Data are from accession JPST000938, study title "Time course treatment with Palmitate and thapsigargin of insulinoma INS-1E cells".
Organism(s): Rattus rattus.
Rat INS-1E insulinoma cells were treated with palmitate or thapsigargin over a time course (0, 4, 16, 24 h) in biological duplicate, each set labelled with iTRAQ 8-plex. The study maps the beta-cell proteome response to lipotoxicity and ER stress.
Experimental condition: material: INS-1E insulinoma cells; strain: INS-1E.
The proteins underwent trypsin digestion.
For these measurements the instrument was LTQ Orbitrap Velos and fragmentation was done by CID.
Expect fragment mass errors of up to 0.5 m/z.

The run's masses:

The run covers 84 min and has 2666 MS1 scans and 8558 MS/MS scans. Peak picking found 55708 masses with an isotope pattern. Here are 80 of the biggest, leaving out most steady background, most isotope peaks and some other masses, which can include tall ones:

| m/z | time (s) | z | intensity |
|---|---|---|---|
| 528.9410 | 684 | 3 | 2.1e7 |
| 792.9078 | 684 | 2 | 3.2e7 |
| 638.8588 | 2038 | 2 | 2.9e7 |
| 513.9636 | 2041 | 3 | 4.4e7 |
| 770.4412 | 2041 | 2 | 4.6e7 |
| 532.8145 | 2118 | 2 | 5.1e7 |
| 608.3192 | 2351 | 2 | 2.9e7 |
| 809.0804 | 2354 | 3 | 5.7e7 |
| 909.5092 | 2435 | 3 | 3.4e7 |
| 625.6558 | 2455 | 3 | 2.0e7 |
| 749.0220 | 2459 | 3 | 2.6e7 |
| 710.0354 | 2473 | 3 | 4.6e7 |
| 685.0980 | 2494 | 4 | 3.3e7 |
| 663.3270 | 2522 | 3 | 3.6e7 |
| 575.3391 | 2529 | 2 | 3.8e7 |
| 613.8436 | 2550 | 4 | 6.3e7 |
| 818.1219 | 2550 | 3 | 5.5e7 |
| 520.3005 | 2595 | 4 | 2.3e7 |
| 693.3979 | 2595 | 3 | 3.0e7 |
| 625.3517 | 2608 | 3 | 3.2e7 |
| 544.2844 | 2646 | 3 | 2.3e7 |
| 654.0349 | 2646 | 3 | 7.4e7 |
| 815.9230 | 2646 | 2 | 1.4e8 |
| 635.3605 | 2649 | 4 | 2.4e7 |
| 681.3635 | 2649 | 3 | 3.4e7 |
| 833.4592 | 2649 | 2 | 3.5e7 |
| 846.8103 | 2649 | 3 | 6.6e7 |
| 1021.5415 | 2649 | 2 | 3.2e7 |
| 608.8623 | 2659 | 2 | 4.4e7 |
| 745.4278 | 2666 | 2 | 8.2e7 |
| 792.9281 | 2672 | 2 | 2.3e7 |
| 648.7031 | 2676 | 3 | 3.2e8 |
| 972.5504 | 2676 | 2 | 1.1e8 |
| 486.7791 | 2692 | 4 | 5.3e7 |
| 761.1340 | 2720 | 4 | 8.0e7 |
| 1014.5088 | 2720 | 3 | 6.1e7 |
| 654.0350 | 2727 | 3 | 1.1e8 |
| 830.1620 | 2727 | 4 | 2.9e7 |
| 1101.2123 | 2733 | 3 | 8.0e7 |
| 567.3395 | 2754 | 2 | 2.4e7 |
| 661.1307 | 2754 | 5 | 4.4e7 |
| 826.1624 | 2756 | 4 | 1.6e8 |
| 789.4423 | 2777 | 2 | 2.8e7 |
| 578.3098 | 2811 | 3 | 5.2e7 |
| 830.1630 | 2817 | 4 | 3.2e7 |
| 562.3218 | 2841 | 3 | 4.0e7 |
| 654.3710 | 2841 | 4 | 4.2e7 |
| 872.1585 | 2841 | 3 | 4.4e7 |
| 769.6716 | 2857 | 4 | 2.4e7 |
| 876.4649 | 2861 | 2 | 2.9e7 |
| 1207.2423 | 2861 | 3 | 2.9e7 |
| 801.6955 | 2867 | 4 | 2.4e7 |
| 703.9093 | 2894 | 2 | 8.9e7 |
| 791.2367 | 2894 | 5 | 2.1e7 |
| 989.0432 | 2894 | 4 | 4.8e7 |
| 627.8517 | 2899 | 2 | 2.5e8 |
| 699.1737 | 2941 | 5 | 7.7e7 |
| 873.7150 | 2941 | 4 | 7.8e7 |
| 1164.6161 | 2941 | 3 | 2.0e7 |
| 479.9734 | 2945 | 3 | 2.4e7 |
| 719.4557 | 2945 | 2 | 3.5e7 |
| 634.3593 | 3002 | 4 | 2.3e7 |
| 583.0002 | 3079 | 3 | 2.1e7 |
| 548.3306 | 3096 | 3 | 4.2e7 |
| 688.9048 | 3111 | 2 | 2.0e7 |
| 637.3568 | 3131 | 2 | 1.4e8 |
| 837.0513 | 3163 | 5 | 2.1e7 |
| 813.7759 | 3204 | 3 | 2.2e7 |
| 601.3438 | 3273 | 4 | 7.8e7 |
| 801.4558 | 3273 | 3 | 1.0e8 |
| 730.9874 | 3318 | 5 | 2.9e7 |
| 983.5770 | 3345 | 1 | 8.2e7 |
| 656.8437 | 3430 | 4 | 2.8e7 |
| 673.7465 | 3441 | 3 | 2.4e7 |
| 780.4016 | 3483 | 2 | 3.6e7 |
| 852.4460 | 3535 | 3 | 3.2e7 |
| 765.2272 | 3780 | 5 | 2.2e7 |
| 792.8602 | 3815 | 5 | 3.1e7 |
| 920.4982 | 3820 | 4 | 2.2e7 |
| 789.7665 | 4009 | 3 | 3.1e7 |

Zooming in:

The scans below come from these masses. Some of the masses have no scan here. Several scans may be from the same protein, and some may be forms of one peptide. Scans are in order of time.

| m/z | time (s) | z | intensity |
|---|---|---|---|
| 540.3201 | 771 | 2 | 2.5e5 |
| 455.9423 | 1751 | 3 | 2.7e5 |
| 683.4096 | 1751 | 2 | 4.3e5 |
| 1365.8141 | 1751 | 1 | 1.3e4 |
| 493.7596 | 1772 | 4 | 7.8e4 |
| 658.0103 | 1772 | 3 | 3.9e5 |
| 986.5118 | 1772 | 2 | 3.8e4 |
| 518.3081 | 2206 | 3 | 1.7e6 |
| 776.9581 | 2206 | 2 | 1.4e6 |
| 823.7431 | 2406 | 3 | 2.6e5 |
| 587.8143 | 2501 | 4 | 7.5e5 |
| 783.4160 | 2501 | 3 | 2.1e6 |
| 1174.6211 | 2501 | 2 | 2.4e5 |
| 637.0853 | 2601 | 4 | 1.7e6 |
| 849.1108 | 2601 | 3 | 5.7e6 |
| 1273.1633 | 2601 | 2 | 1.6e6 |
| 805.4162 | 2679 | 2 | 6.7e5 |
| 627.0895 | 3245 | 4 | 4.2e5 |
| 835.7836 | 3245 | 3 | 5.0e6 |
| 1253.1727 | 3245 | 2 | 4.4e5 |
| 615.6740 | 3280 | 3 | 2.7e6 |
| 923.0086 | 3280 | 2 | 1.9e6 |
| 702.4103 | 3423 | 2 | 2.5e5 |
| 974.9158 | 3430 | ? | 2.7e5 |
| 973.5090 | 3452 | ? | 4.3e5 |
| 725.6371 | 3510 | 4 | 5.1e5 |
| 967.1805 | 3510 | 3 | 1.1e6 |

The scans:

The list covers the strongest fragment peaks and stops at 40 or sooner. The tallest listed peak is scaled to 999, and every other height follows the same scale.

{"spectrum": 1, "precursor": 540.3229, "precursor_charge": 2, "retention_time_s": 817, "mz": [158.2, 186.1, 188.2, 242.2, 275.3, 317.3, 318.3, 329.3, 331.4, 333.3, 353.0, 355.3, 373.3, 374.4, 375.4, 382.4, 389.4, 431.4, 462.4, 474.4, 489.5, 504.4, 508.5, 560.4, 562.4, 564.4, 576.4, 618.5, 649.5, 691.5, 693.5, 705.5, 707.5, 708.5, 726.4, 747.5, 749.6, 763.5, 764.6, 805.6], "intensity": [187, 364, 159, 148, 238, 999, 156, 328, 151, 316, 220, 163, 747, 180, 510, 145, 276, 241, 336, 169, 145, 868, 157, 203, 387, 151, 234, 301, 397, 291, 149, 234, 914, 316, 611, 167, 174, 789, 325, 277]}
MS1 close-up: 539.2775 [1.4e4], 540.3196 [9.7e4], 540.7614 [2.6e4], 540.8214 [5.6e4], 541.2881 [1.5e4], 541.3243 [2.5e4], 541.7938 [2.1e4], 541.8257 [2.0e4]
Proposed peptide: unknown

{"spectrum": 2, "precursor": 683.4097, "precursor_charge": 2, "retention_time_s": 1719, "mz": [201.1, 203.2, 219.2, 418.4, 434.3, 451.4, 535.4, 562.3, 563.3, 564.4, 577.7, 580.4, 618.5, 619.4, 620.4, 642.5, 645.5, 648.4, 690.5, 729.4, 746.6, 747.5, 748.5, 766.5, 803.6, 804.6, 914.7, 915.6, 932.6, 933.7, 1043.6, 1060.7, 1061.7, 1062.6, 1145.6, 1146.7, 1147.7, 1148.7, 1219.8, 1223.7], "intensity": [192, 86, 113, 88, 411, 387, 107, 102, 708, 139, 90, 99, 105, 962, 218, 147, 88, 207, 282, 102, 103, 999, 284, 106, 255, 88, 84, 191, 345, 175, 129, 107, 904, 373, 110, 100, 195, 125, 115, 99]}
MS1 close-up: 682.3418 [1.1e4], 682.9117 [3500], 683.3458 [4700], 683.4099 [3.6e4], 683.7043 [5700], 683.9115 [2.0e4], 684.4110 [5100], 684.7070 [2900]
Proposed peptide: [iTRAQ8plex]-EELAPAK[iTRAQ8plex], probability 98%
From: Apoptotic chromatin condensation inducer 1 (Acin1, A0A8I5Y5F2, Rattus norvegicus)
Fragment matches: 451.4 y1; 619.4 y3; 690.5 y4; 803.6 y5; 932.6 y6; 434.3 b1; 563.3 b2; 747.5 b4; 914.7 y6-H2O; 729.4 b4-H2O; 535.4 a2; 648.4 a3; 915.6 b6 or y6-NH3; 564.4 b2 M+1; 620.4 y3 M+1; 748.5 b4 M+1; 804.6 y5 M+1; 933.7 y6 M+1

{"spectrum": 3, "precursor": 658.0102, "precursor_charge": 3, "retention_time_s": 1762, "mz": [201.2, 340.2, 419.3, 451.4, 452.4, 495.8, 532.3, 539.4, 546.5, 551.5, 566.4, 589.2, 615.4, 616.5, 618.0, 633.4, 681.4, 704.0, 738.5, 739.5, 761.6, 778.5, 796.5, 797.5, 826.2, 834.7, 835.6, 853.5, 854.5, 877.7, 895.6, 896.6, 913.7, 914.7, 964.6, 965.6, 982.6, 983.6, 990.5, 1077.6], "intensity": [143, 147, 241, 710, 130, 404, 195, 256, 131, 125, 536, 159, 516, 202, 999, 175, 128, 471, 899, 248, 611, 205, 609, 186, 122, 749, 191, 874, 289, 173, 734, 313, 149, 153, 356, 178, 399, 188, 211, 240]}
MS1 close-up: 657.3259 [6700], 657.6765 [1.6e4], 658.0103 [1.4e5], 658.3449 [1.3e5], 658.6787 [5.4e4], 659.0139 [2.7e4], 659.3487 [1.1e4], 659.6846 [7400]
Proposed peptide: [iTRAQ8plex]-NLTYVSHDGDDK[iTRAQ8plex], probability 99%
From: Threonine--tRNA ligase 1, cytoplasmic (Tars1, Q5XHY5, Rattus norvegicus)
Fragment matches: 451.4 y1; 566.4 y2; 681.4 y3; 738.5 y4; 853.5 y5; 990.5 y6; 495.8 y6 2+; 1077.6 y7; 539.4 y7 2+; 589.2 y8 2+; 419.3 b1; 532.3 b2; 633.4 b3; 796.5 b4; 895.6 b5; 982.6 b6; 618.0 b8 2+; 704.0 b10 2+; 761.6 b11 2+; 615.4 b3-H2O; 778.5 b4-H2O; 964.6 b6-H2O; 551.5 b7-H2O 2+; 452.4 y1 M+1; 616.5 b3-H2O M+1; 739.5 y4 M+1; 797.5 b4 M+1; 854.5 y5 M+1; 896.6 b5 M+1; 965.6 b6-H2O M+1; 983.6 b6 M+1

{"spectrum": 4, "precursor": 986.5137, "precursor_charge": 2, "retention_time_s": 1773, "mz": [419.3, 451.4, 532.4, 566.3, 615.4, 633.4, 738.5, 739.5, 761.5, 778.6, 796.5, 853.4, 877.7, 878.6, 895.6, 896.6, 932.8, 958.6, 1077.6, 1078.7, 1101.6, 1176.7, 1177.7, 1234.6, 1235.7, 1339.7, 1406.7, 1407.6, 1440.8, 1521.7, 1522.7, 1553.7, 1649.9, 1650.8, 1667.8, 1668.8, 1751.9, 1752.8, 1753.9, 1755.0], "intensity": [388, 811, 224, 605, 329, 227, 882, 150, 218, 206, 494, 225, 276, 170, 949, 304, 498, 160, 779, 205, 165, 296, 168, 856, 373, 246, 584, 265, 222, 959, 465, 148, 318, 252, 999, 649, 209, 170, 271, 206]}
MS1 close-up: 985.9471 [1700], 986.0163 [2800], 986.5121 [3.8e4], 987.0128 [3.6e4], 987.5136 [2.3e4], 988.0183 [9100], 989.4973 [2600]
Same neutral mass as scan 3, at another charge and at about the same time. Shared peaks include scan 3's b4, b5, b11 2+, y1, y2, y4, y5 and y7.
Proposed peptide: [iTRAQ8plex]-NLTYVSHDGDDK[iTRAQ8plex], probability 99%
From: Threonine--tRNA ligase 1, cytoplasmic (Tars1, Q5XHY5, Rattus norvegicus)
Fragment matches: 451.4 y1; 566.3 y2; 738.5 y4; 853.4 y5; 1077.6 y7; 1176.7 y8; 1339.7 y9; 1440.8 y10; 1553.7 y11; 419.3 b1; 532.4 b2; 633.4 b3; 796.5 b4; 895.6 b5; 1234.6 b8; 1406.7 b10; 1521.7 b11; 761.5 b11 2+; 615.4 b3-H2O; 778.6 b4-H2O; 877.7 b5-H2O; 1101.6 b7-H2O; 739.5 y4 M+1; 878.6 b5-H2O M+1; 896.6 b5 M+1; 1078.7 y7 M+1; 1177.7 y8 M+1; 1235.7 b8 M+1; 1407.6 b10 M+1; 1522.7 b11 M+1

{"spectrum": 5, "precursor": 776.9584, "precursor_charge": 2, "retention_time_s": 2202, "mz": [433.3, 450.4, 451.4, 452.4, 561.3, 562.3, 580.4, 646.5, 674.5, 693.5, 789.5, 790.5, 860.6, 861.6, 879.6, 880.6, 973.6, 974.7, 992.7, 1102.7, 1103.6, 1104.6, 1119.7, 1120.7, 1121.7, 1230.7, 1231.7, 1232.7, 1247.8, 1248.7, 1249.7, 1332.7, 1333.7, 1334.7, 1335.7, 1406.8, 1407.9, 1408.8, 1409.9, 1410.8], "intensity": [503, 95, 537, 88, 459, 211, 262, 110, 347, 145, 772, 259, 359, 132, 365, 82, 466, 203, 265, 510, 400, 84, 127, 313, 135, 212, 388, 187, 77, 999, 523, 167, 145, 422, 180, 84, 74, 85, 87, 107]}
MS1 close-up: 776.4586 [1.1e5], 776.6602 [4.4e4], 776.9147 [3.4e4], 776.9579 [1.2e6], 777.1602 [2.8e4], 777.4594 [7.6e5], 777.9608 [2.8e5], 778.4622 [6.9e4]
Proposed peptide: [iTRAQ8plex]-QQLDAIEK[iTRAQ8plex], probability 99%
From: Coiled-coil domain-containing protein 91 (Ccdc91, Q6AY97, Rattus norvegicus)
Fragment matches: 451.4 y1; 580.4 y2; 693.5 y3; 879.6 y5; 992.7 y6; 1120.7 y7; 433.3 b1; 561.3 b2; 674.5 b3; 789.5 b4; 860.6 b5; 973.6 b6; 1102.7 b7; 646.5 a3; 452.4 y1 M+1; 562.3 b2 M+1; 790.5 b4 M+1; 880.6 y5 M+1; 974.7 b6 M+1; 1103.6 b7 M+1; 1121.7 y7 M+1

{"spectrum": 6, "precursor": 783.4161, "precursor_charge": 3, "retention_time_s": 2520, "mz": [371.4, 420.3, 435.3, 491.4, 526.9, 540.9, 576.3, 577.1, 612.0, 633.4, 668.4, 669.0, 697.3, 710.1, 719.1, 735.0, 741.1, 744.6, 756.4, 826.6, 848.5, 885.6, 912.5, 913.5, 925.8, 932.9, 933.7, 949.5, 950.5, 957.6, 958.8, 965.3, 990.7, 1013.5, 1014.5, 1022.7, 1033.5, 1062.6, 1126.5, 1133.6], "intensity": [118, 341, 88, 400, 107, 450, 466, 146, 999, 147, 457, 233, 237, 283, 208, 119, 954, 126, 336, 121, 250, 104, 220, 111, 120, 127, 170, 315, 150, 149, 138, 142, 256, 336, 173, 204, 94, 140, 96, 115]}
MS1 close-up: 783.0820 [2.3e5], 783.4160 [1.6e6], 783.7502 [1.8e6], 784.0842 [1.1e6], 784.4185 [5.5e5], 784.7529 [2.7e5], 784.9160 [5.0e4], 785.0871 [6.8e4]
Proposed peptide: [iTRAQ8plex]-DK[iTRAQ8plex]EVAALTSQM[Oxidation]DM[Oxidation]LR, probability 99%
From: CAP-GLY domain containing linker protein 2 (Clip2, G3V949, Rattus norvegicus)
Fragment matches: 435.3 y3; 697.3 y5; 912.5 y7; 1013.5 y8; 1126.5 y9; 965.3 y14 2+; 420.3 b1; 491.4 b3 2+; 540.9 b4 2+; 576.3 b5 2+; 612.0 b6 2+; 668.4 b7 2+; 719.1 b8 2+; 826.6 b10 2+; 957.6 b12 2+; 1062.6 b4-H2O; 710.1 b8-H2O 2+; 913.5 y7 M+1; 1014.5 y8 M+1

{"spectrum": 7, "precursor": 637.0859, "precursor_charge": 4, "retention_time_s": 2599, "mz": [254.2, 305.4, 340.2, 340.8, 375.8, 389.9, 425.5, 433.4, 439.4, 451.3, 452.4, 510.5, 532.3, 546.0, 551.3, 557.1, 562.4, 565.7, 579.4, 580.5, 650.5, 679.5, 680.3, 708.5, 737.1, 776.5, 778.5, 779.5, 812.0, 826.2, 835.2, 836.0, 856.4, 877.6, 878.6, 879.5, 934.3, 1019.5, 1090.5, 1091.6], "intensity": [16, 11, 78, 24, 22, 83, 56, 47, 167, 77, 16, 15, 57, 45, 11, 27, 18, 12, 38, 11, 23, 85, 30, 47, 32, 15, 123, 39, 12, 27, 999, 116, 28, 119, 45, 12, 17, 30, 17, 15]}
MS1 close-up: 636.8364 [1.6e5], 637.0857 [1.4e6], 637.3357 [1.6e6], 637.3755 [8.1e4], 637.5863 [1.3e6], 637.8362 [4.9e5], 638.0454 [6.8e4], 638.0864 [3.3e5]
Proposed peptide: [iTRAQ8plex]-QVM[Oxidation]VVPVGPTC[Carbamidomethyl]DEYAQK[iTRAQ8plex], probability 99%
From: Threonine--tRNA ligase 1, cytoplasmic (Tars1, Q5XHY5, Rattus norvegicus)
Fragment matches: 451.3 y1; 579.4 y2; 650.5 y3; 708.5 y9 2+; 737.1 y10 2+; 835.2 y12 2+; 532.3 b2; 679.5 b3; 340.2 b3 2+; 778.5 b4; 389.9 b4 2+; 877.6 b5; 439.4 b5 2+; 452.4 y1 M+1; 580.5 y2 M+1; 680.3 b3 M+1; 779.5 b4 M+1; 878.6 b5 M+1

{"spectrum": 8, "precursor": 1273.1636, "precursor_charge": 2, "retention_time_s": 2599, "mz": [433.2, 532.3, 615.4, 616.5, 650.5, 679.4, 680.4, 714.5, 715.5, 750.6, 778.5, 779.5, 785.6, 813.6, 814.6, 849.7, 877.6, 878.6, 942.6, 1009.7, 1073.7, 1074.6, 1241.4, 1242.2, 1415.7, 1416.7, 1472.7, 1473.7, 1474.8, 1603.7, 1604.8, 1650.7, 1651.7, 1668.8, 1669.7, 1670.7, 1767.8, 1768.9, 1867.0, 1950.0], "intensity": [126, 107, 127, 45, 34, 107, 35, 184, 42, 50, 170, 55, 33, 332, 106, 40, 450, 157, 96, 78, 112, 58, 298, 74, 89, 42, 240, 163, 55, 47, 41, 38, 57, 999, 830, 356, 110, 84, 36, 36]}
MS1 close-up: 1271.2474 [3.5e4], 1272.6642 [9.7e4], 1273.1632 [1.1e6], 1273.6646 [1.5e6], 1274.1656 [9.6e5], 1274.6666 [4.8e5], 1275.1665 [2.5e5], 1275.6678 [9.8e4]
The same neutral mass as scan 7, in a different charge state and at about the same time. Recurring here: scan 7's b2, b3, b4, b5 and y3.
Proposed peptide: [iTRAQ8plex]-QVM[Oxidation]VVPVGPTC[Carbamidomethyl]DEYAQK[iTRAQ8plex], probability 99%
From: Threonine--tRNA ligase 1, cytoplasmic (Tars1, Q5XHY5, Rattus norvegicus)
Fragment matches: 650.5 y3; 813.6 y4; 942.6 y5; 1415.7 y9; 1472.7 y10; 1668.8 y12; 1767.8 y13; 1867.0 y14; 433.2 b1; 532.3 b2; 679.4 b3; 778.5 b4; 877.6 b5; 1073.7 b7; 1603.7 b12; 1651.7 y12-NH3; 1950.0 b15-NH3; 750.6 a4; 849.7 a5; 680.4 b3 M+1; 779.5 b4 M+1; 814.6 y4 M+1; 878.6 b5 M+1; 1074.6 b7 M+1; 1416.7 y9 M+1; 1473.7 y10 M+1; 1604.8 b12 M+1; 1669.7 y12 M+1; 1768.9 y13 M+1

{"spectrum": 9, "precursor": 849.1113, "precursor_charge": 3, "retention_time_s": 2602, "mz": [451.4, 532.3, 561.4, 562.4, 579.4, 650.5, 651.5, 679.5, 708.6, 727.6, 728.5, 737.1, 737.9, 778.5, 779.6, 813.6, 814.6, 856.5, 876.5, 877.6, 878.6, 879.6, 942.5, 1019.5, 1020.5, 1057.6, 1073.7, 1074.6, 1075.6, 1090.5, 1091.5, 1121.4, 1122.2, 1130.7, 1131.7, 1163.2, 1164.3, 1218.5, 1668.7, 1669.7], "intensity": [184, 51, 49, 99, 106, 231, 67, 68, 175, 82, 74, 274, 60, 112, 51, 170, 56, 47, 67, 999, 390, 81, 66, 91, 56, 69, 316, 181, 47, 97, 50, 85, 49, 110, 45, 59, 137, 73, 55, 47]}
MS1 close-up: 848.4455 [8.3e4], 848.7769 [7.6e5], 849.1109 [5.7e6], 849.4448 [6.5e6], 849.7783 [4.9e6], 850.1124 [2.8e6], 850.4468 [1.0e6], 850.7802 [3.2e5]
Same neutral mass as scan 8, at another charge and at about the same time. Shared peaks include that scan's b3, b4, b5, b7, y3, y4, y5 and y12.
Proposed peptide: [iTRAQ8plex]-QVM[Oxidation]VVPVGPTC[Carbamidomethyl]DEYAQK[iTRAQ8plex], probability 99%
From: Threonine--tRNA ligase 1, cytoplasmic (Tars1, Q5XHY5, Rattus norvegicus)
Fragment matches: 451.4 y1; 579.4 y2; 650.5 y3; 813.6 y4; 942.5 y5; 1057.6 y6; 708.6 y9 2+; 737.1 y10 2+; 1668.7 y12; 532.3 b2; 679.5 b3; 778.5 b4; 877.6 b5; 1073.7 b7; 1130.7 b8; 561.4 y2-H2O; 562.4 y2-NH3; 779.6 b4 M+1; 814.6 y4 M+1; 878.6 b5 M+1; 1074.6 b7 M+1; 1131.7 b8 M+1; 1669.7 y12 M+1

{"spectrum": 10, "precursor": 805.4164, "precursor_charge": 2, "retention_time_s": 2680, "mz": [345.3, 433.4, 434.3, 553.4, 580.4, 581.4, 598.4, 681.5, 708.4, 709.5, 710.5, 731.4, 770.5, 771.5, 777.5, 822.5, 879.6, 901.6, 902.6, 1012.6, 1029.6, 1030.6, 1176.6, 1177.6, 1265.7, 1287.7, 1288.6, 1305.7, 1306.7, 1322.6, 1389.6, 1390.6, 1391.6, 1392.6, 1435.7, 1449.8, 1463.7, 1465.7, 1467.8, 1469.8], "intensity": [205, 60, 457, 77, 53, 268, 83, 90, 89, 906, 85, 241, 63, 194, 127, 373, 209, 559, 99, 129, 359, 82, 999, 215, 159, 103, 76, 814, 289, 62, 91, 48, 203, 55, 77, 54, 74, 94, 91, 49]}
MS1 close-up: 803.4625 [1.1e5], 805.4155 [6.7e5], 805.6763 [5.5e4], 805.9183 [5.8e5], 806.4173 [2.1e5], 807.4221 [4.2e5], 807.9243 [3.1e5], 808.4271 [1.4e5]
Proposed peptide: [iTRAQ8plex]-EFQIGPC[Carbamidomethyl]EGIR, probability 99%
From: Glutamine synthetase (Glul, P09606, Rattus norvegicus)
Fragment matches: 345.3 y3; 731.4 y6; 901.6 y8; 1029.6 y9; 1176.6 y10; 434.3 b1; 581.4 b2; 709.5 b3; 822.5 b4; 879.6 b5; 1265.7 b8; 1322.6 b9; 1435.7 b10; 770.5 y7-H2O; 771.5 y7-NH3; 1012.6 y9-NH3; 1305.7 b9-NH3; 553.4 a2; 681.5 a3; 710.5 b3 M+1; 902.6 y8 M+1; 1030.6 y9 M+1; 1177.6 y10 M+1; 1306.7 b9-NH3 M+1

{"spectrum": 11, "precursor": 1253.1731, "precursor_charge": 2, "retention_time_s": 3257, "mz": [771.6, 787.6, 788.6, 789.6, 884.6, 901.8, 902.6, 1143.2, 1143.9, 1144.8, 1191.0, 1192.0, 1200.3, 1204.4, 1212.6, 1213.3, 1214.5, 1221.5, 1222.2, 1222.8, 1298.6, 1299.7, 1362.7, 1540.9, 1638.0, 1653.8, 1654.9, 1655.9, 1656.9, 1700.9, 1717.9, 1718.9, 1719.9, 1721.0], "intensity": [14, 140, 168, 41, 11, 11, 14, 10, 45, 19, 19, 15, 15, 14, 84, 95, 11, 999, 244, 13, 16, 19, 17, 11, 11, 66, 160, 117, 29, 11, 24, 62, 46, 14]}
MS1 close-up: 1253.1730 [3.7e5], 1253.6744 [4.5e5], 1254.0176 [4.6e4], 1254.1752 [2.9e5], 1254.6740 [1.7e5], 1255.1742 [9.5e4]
Proposed peptide: [iTRAQ8plex]-IRVDILENQAM[Oxidation]DVSNQLAR, probability 90%
From: Glutathione S-transferase Mu 4 (Gstm4, Q5BK56, Rattus norvegicus)
Fragment matches: 787.6 y7; 1717.9 y15; 788.6 b4; 1143.9 b7; 1718.9 b12; 789.6 b4 M+1; 1144.8 b7 M+1; 1719.9 b12 M+1

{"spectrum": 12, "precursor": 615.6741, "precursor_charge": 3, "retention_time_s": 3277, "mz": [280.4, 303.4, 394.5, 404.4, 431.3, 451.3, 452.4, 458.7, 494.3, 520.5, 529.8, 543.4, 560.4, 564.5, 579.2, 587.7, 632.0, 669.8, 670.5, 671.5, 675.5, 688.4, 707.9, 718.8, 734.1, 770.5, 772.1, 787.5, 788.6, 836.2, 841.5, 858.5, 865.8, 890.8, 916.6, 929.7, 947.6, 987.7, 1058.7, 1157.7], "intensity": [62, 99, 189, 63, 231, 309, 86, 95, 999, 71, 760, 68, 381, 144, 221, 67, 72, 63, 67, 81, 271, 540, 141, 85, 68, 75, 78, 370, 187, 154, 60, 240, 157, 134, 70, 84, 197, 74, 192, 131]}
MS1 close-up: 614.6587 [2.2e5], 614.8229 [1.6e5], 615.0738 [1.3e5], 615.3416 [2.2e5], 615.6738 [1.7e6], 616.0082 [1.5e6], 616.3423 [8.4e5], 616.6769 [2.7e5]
Proposed peptide: [iTRAQ8plex]-VAEAIQAAVQEQQR, probability 99%
From: Coiled-coil domain-containing protein 91 (Ccdc91, Q6AY97, Rattus norvegicus)
Fragment matches: 303.4 y2; 431.3 y3; 560.4 y4; 688.4 y5; 787.5 y6; 394.5 y6 2+; 858.5 y7; 929.7 y8; 404.4 b1; 675.5 b4; 916.6 b6; 987.7 b7; 494.3 b7 2+; 1058.7 b8; 1157.7 b9; 707.9 b11 2+; 772.1 b12 2+; 836.2 b13 2+; 543.4 y4-NH3; 670.5 y5-H2O; 671.5 y5-NH3; 841.5 y7-NH3; 520.5 y9-H2O 2+; 529.8 b8 2+ or y9 2+

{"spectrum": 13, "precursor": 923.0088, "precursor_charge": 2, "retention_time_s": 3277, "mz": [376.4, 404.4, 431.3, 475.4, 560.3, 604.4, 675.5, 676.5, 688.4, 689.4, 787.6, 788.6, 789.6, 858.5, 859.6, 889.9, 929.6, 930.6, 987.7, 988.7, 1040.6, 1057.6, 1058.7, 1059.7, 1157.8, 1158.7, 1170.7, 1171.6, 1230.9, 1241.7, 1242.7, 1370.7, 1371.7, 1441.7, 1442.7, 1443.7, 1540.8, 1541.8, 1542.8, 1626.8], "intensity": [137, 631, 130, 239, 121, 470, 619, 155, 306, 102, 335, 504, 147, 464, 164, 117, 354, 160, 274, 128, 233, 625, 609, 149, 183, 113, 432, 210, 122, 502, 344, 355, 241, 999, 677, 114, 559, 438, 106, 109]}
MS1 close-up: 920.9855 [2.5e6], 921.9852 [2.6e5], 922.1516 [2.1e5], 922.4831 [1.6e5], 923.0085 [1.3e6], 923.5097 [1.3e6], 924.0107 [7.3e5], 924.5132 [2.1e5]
The same neutral mass as scan 12, at another charge and at about the same time. The peaks in common include that scan's b7, b9, y3, y4, y5, y6, y7 and y8.
Proposed peptide: [iTRAQ8plex]-VAEAIQAAVQEQQR, probability 99%
From: Coiled-coil domain-containing protein 91 (Ccdc91, Q6AY97, Rattus norvegicus)
Fragment matches: 431.3 y3; 560.3 y4; 688.4 y5; 787.6 y6; 858.5 y7; 929.6 y8; 1057.6 y9; 1170.7 y10; 1241.7 y11; 1370.7 y12; 1441.7 y13; 404.4 b1; 475.4 b2; 604.4 b3; 675.5 b4; 788.6 b5; 987.7 b7; 1157.8 b9; 376.4 a1; 1040.6 y9-NH3 or b8-H2O; 676.5 b4 M+1; 689.4 y5 M+1; 789.6 b5 M+1; 859.6 y7 M+1; 930.6 y8 M+1; 988.7 b7 M+1; 1158.7 b9 M+1; 1171.6 y10 M+1; 1242.7 y11 M+1; 1371.7 y12 M+1; 1442.7 y13 M+1

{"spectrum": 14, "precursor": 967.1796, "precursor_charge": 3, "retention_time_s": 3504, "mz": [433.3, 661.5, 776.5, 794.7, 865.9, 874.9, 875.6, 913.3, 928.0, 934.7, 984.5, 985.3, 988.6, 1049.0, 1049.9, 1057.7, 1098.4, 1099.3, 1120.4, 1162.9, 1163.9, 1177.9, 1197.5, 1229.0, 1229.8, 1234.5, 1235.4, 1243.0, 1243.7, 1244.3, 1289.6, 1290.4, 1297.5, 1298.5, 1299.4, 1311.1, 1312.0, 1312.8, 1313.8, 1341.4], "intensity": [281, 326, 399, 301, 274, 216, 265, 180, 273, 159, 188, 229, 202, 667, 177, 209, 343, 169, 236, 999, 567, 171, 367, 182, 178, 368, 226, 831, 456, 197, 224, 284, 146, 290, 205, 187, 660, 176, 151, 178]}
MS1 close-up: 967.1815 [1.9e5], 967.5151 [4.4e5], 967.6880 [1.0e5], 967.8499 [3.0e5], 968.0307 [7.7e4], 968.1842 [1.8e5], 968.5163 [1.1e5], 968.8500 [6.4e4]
Proposed peptide: [iTRAQ8plex]-QIDDVLSVASVRPAVLQVEC[Carbamidomethyl]HPY, probability 99%
From: Aldo-keto reductase family 1 member A1 (Akr1a1, P51635, Rattus norvegicus)
Fragment matches: 913.3 y16 2+; 1120.4 y20 2+; 1177.9 y21 2+; 1234.5 y22 2+; 433.3 b1; 661.5 b3; 776.5 b4; 875.6 b5; 988.6 b6; 794.7 b12 2+; 928.0 b15 2+; 1049.0 b17 2+; 1098.4 b18 2+; 1162.9 b19 2+; 1243.0 b20 2+; 874.9 b21 3+; 1057.7 b7-H2O

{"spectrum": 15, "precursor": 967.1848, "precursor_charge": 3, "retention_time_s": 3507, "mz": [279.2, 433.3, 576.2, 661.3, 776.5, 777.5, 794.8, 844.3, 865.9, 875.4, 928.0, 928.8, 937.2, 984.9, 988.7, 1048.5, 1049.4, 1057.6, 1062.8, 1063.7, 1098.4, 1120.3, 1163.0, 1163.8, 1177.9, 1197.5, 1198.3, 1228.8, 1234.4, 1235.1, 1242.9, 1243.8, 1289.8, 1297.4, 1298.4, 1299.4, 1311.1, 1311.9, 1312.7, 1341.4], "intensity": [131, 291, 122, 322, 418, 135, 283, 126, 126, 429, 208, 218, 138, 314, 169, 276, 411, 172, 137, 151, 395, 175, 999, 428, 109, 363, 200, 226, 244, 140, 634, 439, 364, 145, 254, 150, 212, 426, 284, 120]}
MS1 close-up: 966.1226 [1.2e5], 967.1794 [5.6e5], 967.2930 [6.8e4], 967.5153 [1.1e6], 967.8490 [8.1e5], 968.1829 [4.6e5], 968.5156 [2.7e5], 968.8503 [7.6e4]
The same precursor as scan 14 and at about the same time. Shared peaks include scan 14's b15 2+, b17 2+, b18 2+, b19 2+, b20 2+, y20 2+, y21 2+ and y22 2+.
Proposed peptide: [iTRAQ8plex]-QIDDVLSVASVRPAVLQVEC[Carbamidomethyl]HPY, probability 90%
From: Aldo-keto reductase family 1 member A1 (Akr1a1, P51635, Rattus norvegicus)
Fragment matches: 279.2 y2; 576.2 y4; 1062.8 y19 2+; 1120.3 y20 2+; 1177.9 y21 2+; 1234.4 y22 2+; 433.3 b1; 661.3 b3; 776.5 b4; 988.7 b6; 794.8 b12 2+; 928.0 b15 2+; 984.9 b16 2+; 1048.5 b17 2+; 1098.4 b18 2+; 1163.0 b19 2+; 1242.9 b20 2+; 1311.1 b21 2+; 1057.6 b7-H2O; 777.5 b4 M+1

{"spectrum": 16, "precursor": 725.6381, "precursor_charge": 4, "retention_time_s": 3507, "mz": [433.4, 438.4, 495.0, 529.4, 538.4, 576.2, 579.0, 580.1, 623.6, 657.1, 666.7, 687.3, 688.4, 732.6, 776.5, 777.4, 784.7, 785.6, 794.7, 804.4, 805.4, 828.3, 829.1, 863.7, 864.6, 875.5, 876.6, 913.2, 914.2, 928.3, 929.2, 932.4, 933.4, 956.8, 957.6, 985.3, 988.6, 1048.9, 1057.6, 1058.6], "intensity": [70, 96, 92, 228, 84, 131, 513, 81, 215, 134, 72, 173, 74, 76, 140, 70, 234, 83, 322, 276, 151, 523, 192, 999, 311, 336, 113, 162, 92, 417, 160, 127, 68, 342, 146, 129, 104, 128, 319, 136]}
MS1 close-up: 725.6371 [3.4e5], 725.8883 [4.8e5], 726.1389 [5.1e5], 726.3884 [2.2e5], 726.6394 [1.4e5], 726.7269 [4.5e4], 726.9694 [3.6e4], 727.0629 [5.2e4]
Same neutral mass as scan 14, in a different charge state and at about the same time. The peaks in common include scan 14's b1, b4, b5, b6, b12 2+, b15 2+, b17 2+ and y16 2+.
Proposed peptide: [iTRAQ8plex]-QIDDVLSVASVRPAVLQVEC[Carbamidomethyl]HPY, probability 99%
From: Aldo-keto reductase family 1 member A1 (Akr1a1, P51635, Rattus norvegicus)
Fragment matches: 576.2 y4; 804.4 y6; 932.4 y7; 657.1 y11 2+; 784.7 y13 2+; 828.3 y14 2+; 863.7 y15 2+; 913.2 y16 2+; 956.8 y17 2+; 433.4 b1; 776.5 b4; 875.5 b5; 988.6 b6; 794.7 b12 2+; 928.3 b15 2+; 1048.9 b17 2+; 687.3 y5-H2O; 529.4 b2-NH3; 1057.6 b7-H2O; 688.4 y5-H2O M+1; 777.4 b4 M+1; 805.4 y6 M+1; 876.6 b5 M+1; 933.4 y7 M+1; 1058.6 b7-H2O M+1

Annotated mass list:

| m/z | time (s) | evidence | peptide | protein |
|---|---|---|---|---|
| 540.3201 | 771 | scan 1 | unknown | - |
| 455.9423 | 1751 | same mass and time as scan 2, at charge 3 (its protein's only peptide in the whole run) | [iTRAQ8plex]-EELAPAK[iTRAQ8plex] | Acin1 (rests on one peptide) |
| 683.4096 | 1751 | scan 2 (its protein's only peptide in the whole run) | [iTRAQ8plex]-EELAPAK[iTRAQ8plex] | Acin1 (rests on one peptide) |
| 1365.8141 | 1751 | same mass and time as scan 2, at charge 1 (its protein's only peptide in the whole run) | [iTRAQ8plex]-EELAPAK[iTRAQ8plex] | Acin1 (rests on one peptide) |
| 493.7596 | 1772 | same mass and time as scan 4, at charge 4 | [iTRAQ8plex]-NLTYVSHDGDDK[iTRAQ8plex] | Tars1 |
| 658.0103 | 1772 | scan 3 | [iTRAQ8plex]-NLTYVSHDGDDK[iTRAQ8plex] | Tars1 |
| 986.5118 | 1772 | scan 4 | [iTRAQ8plex]-NLTYVSHDGDDK[iTRAQ8plex] | Tars1 |
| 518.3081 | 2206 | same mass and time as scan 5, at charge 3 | [iTRAQ8plex]-QQLDAIEK[iTRAQ8plex] | Ccdc91 |
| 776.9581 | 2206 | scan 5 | [iTRAQ8plex]-QQLDAIEK[iTRAQ8plex] | Ccdc91 |
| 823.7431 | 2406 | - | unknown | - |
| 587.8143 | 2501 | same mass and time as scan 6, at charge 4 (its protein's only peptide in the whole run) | [iTRAQ8plex]-DK[iTRAQ8plex]EVAALTSQM[Oxidation]DM[Oxidation]LR | Clip2 (rests on one peptide) |
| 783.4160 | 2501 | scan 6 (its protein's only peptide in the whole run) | [iTRAQ8plex]-DK[iTRAQ8plex]EVAALTSQM[Oxidation]DM[Oxidation]LR | Clip2 (rests on one peptide) |
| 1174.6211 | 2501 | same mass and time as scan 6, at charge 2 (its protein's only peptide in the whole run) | [iTRAQ8plex]-DK[iTRAQ8plex]EVAALTSQM[Oxidation]DM[Oxidation]LR | Clip2 (rests on one peptide) |
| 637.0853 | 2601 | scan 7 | [iTRAQ8plex]-QVM[Oxidation]VVPVGPTC[Carbamidomethyl]DEYAQK[iTRAQ8plex] | Tars1 |
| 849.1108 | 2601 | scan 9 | [iTRAQ8plex]-QVM[Oxidation]VVPVGPTC[Carbamidomethyl]DEYAQK[iTRAQ8plex] | Tars1 |
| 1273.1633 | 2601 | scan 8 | [iTRAQ8plex]-QVM[Oxidation]VVPVGPTC[Carbamidomethyl]DEYAQK[iTRAQ8plex] | Tars1 |
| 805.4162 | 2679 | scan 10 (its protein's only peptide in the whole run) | [iTRAQ8plex]-EFQIGPC[Carbamidomethyl]EGIR | Glul (rests on one peptide) |
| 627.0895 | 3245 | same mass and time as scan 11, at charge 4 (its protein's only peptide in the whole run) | [iTRAQ8plex]-IRVDILENQAM[Oxidation]DVSNQLAR | Gstm4 (rests on one peptide) |
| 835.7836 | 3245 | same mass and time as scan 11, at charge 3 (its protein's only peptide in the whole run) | [iTRAQ8plex]-IRVDILENQAM[Oxidation]DVSNQLAR | Gstm4 (rests on one peptide) |
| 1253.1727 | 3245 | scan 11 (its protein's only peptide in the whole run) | [iTRAQ8plex]-IRVDILENQAM[Oxidation]DVSNQLAR | Gstm4 (rests on one peptide) |
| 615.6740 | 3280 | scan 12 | [iTRAQ8plex]-VAEAIQAAVQEQQR | Ccdc91 |
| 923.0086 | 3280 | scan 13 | [iTRAQ8plex]-VAEAIQAAVQEQQR | Ccdc91 |
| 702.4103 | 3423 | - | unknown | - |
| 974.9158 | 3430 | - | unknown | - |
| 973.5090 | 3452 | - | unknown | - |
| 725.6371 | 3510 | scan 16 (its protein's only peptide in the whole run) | [iTRAQ8plex]-QIDDVLSVASVRPAVLQVEC[Carbamidomethyl]HPY | Akr1a1 (rests on one peptide) |
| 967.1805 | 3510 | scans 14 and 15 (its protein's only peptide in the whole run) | [iTRAQ8plex]-QIDDVLSVASVRPAVLQVEC[Carbamidomethyl]HPY | Akr1a1 (rests on one peptide) |

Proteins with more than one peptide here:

- Scans 3, 4, 7, 8 and 9: 2 peptides of Threonine--tRNA ligase 1, cytoplasmic (Tars1, Q5XHY5, Rattus norvegicus). These scans cover residues 544-555 and 592-608 of its 695 residues.
- Scans 5, 12 and 13: 2 peptides of Coiled-coil domain-containing protein 91 (Ccdc91, Q6AY97, Rattus norvegicus). These scans cover residues 228-235 and 352-365 of its 442 residues.